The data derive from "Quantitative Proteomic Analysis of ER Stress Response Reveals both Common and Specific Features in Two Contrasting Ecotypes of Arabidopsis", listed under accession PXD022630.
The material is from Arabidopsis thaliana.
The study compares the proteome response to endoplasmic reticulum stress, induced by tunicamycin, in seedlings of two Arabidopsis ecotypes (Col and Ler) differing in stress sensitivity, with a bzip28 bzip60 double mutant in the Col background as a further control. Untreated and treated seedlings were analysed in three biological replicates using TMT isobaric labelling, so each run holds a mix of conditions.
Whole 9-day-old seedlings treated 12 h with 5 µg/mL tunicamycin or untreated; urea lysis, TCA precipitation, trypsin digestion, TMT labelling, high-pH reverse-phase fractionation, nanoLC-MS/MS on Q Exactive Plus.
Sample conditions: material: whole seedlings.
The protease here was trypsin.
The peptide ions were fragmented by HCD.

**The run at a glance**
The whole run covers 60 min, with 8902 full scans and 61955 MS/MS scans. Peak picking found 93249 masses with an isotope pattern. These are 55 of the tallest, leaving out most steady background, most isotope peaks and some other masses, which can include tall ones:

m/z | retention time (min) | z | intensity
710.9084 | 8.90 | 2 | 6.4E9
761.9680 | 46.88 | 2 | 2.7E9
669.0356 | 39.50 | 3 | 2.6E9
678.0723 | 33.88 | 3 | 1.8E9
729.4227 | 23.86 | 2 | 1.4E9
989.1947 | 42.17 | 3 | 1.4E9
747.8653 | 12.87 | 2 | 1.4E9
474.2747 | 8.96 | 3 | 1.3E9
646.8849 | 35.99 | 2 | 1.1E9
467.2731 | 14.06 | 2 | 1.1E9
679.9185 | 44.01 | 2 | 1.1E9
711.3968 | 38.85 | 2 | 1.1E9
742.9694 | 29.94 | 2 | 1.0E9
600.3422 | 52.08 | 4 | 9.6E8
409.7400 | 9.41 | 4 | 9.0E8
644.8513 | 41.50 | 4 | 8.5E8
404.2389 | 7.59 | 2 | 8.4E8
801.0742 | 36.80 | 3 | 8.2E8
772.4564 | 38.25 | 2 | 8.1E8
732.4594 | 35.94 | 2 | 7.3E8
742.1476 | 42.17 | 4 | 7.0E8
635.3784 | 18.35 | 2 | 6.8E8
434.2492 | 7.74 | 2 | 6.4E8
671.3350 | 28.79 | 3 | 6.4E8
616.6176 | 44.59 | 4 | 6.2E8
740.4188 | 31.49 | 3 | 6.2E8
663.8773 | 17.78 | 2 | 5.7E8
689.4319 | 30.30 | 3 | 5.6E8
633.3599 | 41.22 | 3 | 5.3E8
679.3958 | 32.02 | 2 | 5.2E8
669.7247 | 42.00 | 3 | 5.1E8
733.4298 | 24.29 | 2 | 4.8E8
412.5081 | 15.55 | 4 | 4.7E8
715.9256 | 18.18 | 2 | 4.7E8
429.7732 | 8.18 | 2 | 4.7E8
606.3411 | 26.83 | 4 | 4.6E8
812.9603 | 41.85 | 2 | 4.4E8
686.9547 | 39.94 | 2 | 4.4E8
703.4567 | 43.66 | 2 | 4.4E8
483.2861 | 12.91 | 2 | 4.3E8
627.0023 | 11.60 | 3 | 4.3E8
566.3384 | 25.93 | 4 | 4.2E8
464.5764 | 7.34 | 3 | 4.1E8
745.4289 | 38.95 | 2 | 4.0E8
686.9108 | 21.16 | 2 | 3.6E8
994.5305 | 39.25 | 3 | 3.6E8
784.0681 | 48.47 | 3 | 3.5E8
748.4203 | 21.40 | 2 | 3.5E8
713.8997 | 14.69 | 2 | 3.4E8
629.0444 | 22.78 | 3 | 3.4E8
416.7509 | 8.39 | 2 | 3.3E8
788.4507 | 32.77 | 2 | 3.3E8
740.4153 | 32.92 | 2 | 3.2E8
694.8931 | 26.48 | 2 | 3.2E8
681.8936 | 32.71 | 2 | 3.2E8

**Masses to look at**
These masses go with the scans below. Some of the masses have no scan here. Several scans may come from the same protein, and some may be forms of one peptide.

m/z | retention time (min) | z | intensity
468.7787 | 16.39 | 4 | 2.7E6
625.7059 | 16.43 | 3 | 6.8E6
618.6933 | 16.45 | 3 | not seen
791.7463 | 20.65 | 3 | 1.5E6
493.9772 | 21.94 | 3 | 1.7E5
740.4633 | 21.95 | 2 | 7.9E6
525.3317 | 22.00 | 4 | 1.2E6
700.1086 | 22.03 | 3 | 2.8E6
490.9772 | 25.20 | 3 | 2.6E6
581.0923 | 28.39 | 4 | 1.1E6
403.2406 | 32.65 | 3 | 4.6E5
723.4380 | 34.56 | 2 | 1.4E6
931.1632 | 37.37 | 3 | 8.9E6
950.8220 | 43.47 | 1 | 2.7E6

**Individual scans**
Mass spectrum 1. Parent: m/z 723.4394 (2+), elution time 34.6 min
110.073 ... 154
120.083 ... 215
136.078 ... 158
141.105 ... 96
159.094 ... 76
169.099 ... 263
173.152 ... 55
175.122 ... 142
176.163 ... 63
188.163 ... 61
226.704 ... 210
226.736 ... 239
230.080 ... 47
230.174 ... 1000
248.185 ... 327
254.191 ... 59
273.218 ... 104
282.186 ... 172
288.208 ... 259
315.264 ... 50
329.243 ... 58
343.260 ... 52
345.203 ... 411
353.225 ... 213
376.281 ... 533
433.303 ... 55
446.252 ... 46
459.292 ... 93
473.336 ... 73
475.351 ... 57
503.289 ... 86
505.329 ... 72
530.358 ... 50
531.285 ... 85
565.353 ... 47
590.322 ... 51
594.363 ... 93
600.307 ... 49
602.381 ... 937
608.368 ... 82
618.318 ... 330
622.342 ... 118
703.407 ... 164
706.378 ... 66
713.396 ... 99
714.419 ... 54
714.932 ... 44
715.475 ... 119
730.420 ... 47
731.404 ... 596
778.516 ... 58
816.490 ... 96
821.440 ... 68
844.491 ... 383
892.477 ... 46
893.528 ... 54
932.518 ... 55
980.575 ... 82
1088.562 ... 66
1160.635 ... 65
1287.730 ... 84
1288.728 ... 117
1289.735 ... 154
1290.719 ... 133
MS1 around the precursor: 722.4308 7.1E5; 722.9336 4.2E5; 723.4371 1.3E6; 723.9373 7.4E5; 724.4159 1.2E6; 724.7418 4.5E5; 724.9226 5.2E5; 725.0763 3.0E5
Annotation: y1+ 376.281 | y2+ 505.329 | y3+ 602.381 | b1+ 345.203 | b2+ 531.285 | b3+ 618.318 | b4+ 731.404 | b5+ 844.491 | b3-H2O+ 600.307 | b4-H2O+ 713.396 | a2+ 503.289 | a3+ 590.322 | a4+ 703.407 | a5+ 816.490 | imm W 159.094 | tag ion 230.174
Sequence: (+229.16)-DWSLIPEK(+229.16)
Estimated probability: 0.99
Source protein: Small-subunit processome Utp12 domain-containing protein (At3g21540, A0A654FBA3)

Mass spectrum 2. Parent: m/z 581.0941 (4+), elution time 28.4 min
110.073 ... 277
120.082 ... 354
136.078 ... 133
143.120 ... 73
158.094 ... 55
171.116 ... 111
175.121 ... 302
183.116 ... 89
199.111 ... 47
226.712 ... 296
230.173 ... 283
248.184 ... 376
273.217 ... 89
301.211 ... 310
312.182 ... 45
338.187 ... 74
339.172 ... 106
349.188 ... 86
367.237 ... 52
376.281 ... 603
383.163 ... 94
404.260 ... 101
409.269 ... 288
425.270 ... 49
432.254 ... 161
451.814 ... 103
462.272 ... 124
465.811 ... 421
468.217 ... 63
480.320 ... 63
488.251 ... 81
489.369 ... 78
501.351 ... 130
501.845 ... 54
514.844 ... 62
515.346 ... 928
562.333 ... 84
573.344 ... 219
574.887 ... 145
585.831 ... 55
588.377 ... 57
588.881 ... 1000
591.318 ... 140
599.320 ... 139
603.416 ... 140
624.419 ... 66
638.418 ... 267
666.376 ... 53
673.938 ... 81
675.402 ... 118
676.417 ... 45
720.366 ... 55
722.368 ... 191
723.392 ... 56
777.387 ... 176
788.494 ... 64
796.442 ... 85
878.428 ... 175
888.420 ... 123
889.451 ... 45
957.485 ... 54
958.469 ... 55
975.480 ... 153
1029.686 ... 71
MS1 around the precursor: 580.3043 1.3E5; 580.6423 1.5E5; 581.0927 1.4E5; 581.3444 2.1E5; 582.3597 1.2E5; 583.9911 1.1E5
Annotation: y1+ 175.121 | y3+ 349.188 | y4+ 462.272 | y5+ 591.318 | y6+ 720.366 | y7+ 777.387 | y8+ 878.428 | y9+ 975.480 | y9++ 488.251 | b3++ 409.269 | b4++ 465.811 | b5+ 1029.686 | b5++ 515.346 | b6++ 588.881 | b7++ 638.418 | b8++ 673.938 | y1-NH3+ 158.094 | y9-H2O+ 957.485 | y9-NH3+ 958.469 | int. VA-CO 143.120 | int. VA 171.116 | int. PT 199.111 | imm F 120.082 | tag ion 230.173
Sequence: (+229.16)-K(+229.16)TEIVFVAPTGEEISSR
Estimated probability: 0.99
Source protein: Methyl-CpG-binding domain-containing protein 10 (MBD10, Q9XI36)

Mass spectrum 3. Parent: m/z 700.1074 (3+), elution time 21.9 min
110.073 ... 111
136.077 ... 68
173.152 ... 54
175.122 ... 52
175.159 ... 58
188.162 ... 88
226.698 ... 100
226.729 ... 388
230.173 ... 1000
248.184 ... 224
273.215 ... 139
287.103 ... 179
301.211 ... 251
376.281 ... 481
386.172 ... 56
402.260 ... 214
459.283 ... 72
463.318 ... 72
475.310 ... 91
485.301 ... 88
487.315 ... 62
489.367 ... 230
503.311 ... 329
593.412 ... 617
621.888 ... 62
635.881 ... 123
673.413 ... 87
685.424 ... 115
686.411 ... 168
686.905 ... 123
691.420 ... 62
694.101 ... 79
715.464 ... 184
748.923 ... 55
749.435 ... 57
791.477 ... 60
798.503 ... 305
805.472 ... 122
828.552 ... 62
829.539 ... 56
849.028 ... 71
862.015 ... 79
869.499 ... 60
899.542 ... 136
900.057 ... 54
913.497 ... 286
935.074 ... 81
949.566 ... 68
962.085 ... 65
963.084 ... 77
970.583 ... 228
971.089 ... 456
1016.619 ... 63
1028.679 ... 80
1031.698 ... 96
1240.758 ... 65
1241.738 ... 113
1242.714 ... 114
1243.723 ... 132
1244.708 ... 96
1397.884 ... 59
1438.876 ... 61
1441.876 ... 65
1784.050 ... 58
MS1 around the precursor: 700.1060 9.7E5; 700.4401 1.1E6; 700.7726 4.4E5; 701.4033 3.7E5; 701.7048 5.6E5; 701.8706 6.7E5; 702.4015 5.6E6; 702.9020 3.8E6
Annotation: y1+ 376.281 | y2+ 489.367 | y5+ 828.552 | y6++ 593.412 | y8+ 1397.884 | y10++ 798.503 | y11++ 849.028 | y12++ 899.542 | b1+ 301.211 | b2+ 402.260 | b3+ 503.311 | b7+ 913.497 | b8++ 635.881 | b10++ 748.923 | b11++ 805.472 | b12++ 862.015 | b3-H2O+ 485.301 | a1+ 273.215 | a3+ 475.310 | p-H2O+++ 694.101 | int. K(+229.16)E 487.315 | tag ion 230.173 | b10++ isotope 749.435 | y12++ isotope 900.057
Sequence: (+229.16)-ATTPTPDK(+229.16)EPLLK(+229.16)
Estimated probability: 0.99
Source protein: Methyl-CpG-binding domain-containing protein 10 (MBD10, Q9XI36)

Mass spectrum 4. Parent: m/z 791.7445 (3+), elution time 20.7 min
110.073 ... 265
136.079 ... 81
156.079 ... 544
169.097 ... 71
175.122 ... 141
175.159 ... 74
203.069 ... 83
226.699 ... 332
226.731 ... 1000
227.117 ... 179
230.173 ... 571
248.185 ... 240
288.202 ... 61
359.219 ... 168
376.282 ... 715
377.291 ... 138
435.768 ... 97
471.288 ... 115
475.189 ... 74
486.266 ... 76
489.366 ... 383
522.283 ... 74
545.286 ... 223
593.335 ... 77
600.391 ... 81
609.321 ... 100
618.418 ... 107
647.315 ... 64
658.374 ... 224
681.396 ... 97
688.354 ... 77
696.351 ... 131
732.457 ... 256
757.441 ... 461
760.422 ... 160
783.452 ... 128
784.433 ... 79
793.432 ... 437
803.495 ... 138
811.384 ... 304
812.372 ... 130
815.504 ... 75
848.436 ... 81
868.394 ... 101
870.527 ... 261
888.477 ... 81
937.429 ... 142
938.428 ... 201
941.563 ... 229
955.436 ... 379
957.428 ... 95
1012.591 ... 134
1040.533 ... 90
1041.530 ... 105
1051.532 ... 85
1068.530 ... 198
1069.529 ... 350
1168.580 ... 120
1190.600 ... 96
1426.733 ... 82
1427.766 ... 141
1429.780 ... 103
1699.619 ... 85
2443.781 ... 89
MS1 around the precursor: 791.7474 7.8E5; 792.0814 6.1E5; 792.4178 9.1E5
Annotation: y1+ 376.282 | y2+ 489.366 | y3+ 618.418 | y4+ 732.457 | y5+ 803.495 | b1+ 359.219 | b2+ 522.283 | b3+ 609.321 | b4+ 696.351 | b5+ 811.384 | b6+ 868.394 | b7+ 955.436 | b8+ 1068.530 | y3-H2O+ 600.391 | b7-H2O+ 937.429 | a8+ 1040.533 | imm Y 136.079 | tag ion 230.173 | y1+ isotope 377.291 | a8+ isotope 1041.530
Sequence: (+229.16)-EYSSN(+0.98)GSLVSDSNANEIK(+229.16)
Estimated probability: 0.99
Source protein: Small-subunit processome Utp12 domain-containing protein (At3g21540, A0A654FBA3)

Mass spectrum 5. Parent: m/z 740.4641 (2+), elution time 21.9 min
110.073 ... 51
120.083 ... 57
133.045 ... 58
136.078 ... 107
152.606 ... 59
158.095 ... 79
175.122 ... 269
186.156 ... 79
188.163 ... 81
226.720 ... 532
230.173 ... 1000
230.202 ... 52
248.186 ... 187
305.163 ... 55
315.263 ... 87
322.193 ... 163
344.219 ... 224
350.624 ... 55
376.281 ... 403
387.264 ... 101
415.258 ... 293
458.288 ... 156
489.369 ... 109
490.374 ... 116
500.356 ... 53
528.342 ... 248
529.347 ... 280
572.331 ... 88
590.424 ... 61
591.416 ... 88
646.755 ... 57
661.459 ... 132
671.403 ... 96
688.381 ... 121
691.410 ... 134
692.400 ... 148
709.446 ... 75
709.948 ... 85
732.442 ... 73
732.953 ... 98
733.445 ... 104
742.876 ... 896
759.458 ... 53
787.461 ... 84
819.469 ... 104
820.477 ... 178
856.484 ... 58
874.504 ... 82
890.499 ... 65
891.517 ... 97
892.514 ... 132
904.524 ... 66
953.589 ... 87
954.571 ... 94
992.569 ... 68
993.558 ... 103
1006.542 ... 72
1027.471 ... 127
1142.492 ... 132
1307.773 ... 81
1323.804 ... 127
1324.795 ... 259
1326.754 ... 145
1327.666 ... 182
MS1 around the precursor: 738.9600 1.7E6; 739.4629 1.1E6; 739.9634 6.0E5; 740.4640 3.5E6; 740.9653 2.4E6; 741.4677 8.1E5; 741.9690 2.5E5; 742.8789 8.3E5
Annotation: y1+ 376.281 | y2+ 489.369 | y3+ 590.424 | y4+ 661.459 | b1+ 344.219 | b2+ 415.258 | b3+ 528.342 | b4+ 691.410 | b5+ 819.469 | b6+ 890.499 | a2+ 387.264 | a3+ 500.356 | imm Y 136.078 | tag ion 230.173
Sequence: (+229.16)-NALYQATIK(+229.16)
Estimated probability: 0.99
Source protein: 26S proteasome non-ATPase regulatory subunit 6 homolog (RPN7, Q93Y35)

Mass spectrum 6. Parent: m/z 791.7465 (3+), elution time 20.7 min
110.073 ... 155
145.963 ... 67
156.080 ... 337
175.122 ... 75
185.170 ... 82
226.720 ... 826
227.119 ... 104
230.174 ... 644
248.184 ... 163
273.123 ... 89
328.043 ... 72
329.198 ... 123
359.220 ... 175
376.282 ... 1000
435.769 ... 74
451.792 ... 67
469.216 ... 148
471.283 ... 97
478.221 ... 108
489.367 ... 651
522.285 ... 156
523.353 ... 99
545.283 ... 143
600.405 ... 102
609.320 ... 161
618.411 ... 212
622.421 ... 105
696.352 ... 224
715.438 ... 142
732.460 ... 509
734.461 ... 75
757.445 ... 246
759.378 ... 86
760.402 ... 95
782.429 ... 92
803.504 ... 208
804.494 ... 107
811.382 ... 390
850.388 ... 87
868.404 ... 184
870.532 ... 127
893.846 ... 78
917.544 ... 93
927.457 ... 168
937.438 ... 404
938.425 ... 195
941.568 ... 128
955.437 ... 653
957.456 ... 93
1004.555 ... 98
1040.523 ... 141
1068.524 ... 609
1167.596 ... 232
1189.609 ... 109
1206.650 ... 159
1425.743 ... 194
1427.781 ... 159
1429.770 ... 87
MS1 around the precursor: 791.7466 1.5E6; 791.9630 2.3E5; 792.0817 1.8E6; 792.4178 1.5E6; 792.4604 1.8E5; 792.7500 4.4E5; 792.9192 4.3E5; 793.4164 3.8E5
Same precursor as scan 4 and at about the same time. Recurring here: scan 4's b6+, b7+, b8+, y1+, y2+, y3+, y4+ and y5+.
Annotation: y1+ 376.282 | y2+ 489.367 | y3+ 618.411 | y4+ 732.460 | y5+ 803.504 | y6+ 917.544 | y9+ 1206.650 | b1+ 359.220 | b2+ 522.285 | b3+ 609.320 | b4+ 696.352 | b5+ 811.382 | b6+ 868.404 | b7+ 955.437 | b8+ 1068.524 | b9+ 1167.596 | y3-H2O+ 600.405 | y4-NH3+ 715.438 | y9-NH3+ 1189.609 | b6-H2O+ 850.388 | a8+ 1040.523 | int. SNA 273.123 | tag ion 230.174 | y5+ isotope 804.494
Sequence: (+229.16)-EYSSN(+0.98)GSLVSDSNANEIK(+229.16)
Estimated probability: 0.99
Source protein: Small-subunit processome Utp12 domain-containing protein (At3g21540, A0A654FBA3)

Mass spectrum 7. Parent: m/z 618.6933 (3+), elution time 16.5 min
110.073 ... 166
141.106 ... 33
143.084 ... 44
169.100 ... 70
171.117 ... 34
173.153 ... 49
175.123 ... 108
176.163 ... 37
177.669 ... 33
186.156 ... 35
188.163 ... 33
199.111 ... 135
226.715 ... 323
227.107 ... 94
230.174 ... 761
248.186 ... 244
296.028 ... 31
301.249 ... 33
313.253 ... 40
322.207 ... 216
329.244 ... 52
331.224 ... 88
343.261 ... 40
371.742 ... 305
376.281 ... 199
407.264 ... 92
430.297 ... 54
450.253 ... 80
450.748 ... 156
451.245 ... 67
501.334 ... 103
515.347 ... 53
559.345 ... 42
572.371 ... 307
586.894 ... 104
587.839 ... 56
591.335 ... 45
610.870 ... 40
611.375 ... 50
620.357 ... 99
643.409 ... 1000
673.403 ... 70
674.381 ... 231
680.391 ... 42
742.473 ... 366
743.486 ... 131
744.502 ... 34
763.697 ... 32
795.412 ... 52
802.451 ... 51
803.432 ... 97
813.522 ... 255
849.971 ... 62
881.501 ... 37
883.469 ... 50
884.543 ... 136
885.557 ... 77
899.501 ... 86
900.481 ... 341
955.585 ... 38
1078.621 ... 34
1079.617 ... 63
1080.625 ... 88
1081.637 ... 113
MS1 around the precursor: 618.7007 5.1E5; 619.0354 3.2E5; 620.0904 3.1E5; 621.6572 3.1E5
Annotation: y1+ 376.281 | y3+ 559.345 | y4+ 673.403 | y5+ 802.451 | y6+ 899.501 | y6++ 450.253 | b1+ 331.224 | b2+ 430.297 | b3+ 501.334 | b4+ 572.371 | b5+ 643.409 | b6+ 742.473 | b7+ 813.522 | b8+ 884.543 | b9+ 955.585 | y6-H2O+ 881.501 | tag ion 230.174 | b6+ isotope 743.486 | b6+ 2nd isotope 744.502 | b8+ isotope 885.557
Sequence: (+229.16)-TVAAAVAAAPENS(-18.01)NK(+229.16)
Estimated probability: 0.85
Other possibilities: other (confidence 0.15)
Source protein: Pectinesterase/pectinesterase inhibitor 3 (PME3, O49006)

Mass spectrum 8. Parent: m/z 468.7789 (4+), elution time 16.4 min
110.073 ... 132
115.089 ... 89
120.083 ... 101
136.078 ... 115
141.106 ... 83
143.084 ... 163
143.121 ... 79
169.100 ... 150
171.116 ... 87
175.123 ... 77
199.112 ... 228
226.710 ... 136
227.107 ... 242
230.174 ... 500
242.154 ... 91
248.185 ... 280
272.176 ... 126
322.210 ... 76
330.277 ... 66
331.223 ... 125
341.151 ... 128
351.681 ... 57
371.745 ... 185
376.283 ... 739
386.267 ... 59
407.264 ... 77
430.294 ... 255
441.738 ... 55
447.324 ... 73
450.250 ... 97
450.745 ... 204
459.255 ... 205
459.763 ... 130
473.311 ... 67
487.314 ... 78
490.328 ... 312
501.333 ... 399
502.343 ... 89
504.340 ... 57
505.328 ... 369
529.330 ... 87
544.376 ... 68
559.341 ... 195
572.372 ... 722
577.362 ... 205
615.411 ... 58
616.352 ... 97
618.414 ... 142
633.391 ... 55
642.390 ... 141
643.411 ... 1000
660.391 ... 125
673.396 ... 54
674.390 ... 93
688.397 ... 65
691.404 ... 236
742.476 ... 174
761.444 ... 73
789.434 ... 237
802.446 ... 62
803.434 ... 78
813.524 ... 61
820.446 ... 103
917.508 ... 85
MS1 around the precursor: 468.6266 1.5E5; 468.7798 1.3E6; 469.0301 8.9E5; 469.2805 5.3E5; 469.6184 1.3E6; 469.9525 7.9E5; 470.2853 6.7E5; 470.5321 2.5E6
Against scan 7, the neutral mass is about 18.03 Da heavier. The peaks in common include that scan's b1+, b2+, b3+, b4+, b5+, b6+, b7+ and y1+. Shifted by that mass, divided by the ion's charge: that scan's y3+ to 577.362, y6++ to 459.255.
Annotation: y1+ 376.283 | y2+ 490.328 | y3+ 577.362 | y4+ 691.404 | y5+ 820.446 | y6+ 917.508 | y6++ 459.255 | b1+ 331.223 | b2+ 430.294 | b3+ 501.333 | b4+ 572.372 | b5+ 643.411 | b6+ 742.476 | b7+ 813.524 | y4-H2O+ 673.396 | y5-H2O+ 802.446 | y6-H2O++ 450.250 | y6-NH3++ 450.745 | a4+ 544.376 | a5+ 615.411 | int. AA-CO 115.089 | int. AP-CO 141.106 | int. AA 143.084 | int. VA-CO 143.121 | int. AP 169.100 | int. VA 171.116 | int. PE-CO 199.112 | int. PE 227.107 | int. VAA 242.154 | int. PEN 341.151 | tag ion 230.174 | y6++ isotope 459.763 | b3+ isotope 502.343
Sequence: (+229.16)-TVAAAVAAAPENSNK(+229.16)
Estimated probability: 0.99
Source protein: Pectinesterase/pectinesterase inhibitor 3 (PME3, O49006)

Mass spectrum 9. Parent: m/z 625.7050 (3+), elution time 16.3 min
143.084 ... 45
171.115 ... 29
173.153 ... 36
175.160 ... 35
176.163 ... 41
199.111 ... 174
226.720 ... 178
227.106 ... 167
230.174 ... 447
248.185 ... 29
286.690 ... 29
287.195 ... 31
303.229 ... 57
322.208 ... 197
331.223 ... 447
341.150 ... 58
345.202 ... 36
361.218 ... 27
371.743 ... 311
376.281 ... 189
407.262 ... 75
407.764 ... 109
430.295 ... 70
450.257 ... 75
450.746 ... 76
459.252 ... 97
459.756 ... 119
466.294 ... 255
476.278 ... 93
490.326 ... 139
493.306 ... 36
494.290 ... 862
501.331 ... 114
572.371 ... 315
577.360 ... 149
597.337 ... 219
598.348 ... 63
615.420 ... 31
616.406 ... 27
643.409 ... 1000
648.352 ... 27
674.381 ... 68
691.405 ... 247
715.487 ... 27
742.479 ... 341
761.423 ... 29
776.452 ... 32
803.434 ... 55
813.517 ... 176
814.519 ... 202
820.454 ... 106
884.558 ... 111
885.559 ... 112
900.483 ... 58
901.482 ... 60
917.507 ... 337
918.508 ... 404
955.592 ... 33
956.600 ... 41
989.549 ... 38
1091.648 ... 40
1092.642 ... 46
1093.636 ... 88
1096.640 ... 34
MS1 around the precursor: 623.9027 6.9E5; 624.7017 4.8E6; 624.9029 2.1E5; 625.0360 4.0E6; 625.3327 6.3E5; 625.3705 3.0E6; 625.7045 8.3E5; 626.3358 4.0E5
Annotation: y1+ 376.281 | y2+ 490.326 | y3+ 577.360 | y4+ 691.405 | y5+ 820.454 | y6+ 917.507 | y6++ 459.252 | b1+ 331.223 | b2+ 430.295 | b3+ 501.331 | b4+ 572.371 | b5+ 643.409 | b6+ 742.479 | b7+ 813.517 | b8+ 884.558 | b9+ 955.592 | y4-NH3+ 674.381 | y6-NH3+ 900.483 | y6-NH3++ 450.746 | a1+ 303.229 | a5+ 615.420 | int. AA 143.084 | int. VA 171.115 | int. PE-CO 199.111 | int. PE 227.106 | int. PEN 341.150 | tag ion 230.174 | y6++ isotope 459.756 | b7+ isotope 814.519 | b8+ isotope 885.559 | y6-NH3+ isotope 901.482 | y6+ isotope 918.508 | b9+ isotope 956.600
Sequence: (+229.16)-TVAAAVAAAPENSNK(+229.16) isolated at M+3
Estimated probability: 0.99
Source protein: Pectinesterase/pectinesterase inhibitor 3 (PME3, O49006)

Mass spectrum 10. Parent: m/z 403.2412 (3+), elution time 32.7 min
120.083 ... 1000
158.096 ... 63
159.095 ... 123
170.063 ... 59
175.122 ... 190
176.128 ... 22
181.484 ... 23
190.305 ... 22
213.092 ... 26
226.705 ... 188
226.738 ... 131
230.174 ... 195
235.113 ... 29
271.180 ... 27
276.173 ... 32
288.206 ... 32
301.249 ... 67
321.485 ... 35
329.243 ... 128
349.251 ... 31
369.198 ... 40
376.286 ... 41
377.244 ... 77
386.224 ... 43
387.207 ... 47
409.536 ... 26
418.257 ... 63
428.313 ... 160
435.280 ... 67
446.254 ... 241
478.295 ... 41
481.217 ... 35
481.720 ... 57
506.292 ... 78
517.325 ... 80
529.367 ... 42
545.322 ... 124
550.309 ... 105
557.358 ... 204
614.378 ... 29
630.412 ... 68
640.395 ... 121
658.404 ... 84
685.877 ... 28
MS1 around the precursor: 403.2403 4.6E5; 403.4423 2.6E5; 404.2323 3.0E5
Annotation: y1+ 175.122 | y2+ 288.206 | y3+ 435.280 | y4+ 550.309 | b2+ 446.254 | b3+ 545.322 | b4+ 658.404 | y1-NH3+ 158.096 | y2-NH3+ 271.180 | b4-H2O+ 640.395 | a2+ 418.257 | a3+ 517.325 | a4+ 630.412 | imm F 120.083 | tag ion 230.174 | y1+ isotope 176.128
Sequence: (+229.16)-SEVLDFIR
Estimated probability: 0.99
Source protein: 26S proteasome non-ATPase regulatory subunit 6 homolog (RPN7, Q93Y35)

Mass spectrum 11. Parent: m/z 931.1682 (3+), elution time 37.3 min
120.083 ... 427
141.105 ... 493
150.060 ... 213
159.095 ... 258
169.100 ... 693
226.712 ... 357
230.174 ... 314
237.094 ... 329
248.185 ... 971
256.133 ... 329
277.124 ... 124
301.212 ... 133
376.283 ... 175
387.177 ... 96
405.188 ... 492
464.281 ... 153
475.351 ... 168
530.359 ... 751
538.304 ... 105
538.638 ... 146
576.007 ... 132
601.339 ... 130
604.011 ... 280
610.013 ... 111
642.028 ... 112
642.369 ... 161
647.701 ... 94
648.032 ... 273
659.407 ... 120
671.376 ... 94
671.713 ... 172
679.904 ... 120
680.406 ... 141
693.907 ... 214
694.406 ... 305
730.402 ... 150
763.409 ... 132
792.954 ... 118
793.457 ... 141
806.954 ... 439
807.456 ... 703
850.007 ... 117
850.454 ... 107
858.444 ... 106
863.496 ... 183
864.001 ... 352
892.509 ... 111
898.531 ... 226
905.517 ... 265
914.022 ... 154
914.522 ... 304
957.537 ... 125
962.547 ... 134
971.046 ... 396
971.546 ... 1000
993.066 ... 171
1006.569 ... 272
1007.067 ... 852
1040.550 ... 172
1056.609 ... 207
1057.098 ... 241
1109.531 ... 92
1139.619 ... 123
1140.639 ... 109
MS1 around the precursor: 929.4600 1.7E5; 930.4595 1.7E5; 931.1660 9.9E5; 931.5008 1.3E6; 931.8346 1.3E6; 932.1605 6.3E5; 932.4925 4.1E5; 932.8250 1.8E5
Annotation: no ion series assigned
Sequence: none found

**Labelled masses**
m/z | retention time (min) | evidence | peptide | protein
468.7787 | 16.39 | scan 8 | (+229.16)-TVAAAVAAAPENSNK(+229.16) | PME3
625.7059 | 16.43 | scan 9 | (+229.16)-TVAAAVAAAPENSNK(+229.16) isolated at M+3 | PME3
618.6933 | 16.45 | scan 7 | (+229.16)-TVAAAVAAAPENS(-18.01)NK(+229.16) | PME3
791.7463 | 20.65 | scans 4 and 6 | (+229.16)-EYSSN(+0.98)GSLVSDSNANEIK(+229.16) | Small-subunit processome Utp12 domain-containing protein (A0A654FBA3)
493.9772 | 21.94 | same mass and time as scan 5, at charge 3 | (+229.16)-NALYQATIK(+229.16) | RPN7
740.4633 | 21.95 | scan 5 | (+229.16)-NALYQATIK(+229.16) | RPN7
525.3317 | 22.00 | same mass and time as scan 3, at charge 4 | (+229.16)-ATTPTPDK(+229.16)EPLLK(+229.16) | MBD10
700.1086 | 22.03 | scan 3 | (+229.16)-ATTPTPDK(+229.16)EPLLK(+229.16) | MBD10
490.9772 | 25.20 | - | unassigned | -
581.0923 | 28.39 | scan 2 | (+229.16)-K(+229.16)TEIVFVAPTGEEISSR | MBD10
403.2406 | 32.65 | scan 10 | (+229.16)-SEVLDFIR | RPN7
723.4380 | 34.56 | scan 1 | (+229.16)-DWSLIPEK(+229.16) | Small-subunit processome Utp12 domain-containing protein (A0A654FBA3)
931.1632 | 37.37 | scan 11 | unassigned | -
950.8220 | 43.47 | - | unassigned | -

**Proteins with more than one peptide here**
- Scans 1, 4 and 6: 2 peptides of Small-subunit processome Utp12 domain-containing protein (At3g21540, A0A654FBA3). These scans cover residues 221-238 and 832-839 of its 955 residues.
- Scans 2 and 3: 2 peptides of Methyl-CpG-binding domain-containing protein 10 (MBD10, Q9XI36). These scans cover residues 32-48 and 87-99 of its 384 residues.
- Scans 5 and 10: 2 peptides of 26S proteasome non-ATPase regulatory subunit 6 homolog (RPN7, Q93Y35). These scans cover residues 37-44 and 361-369 of its 387 residues.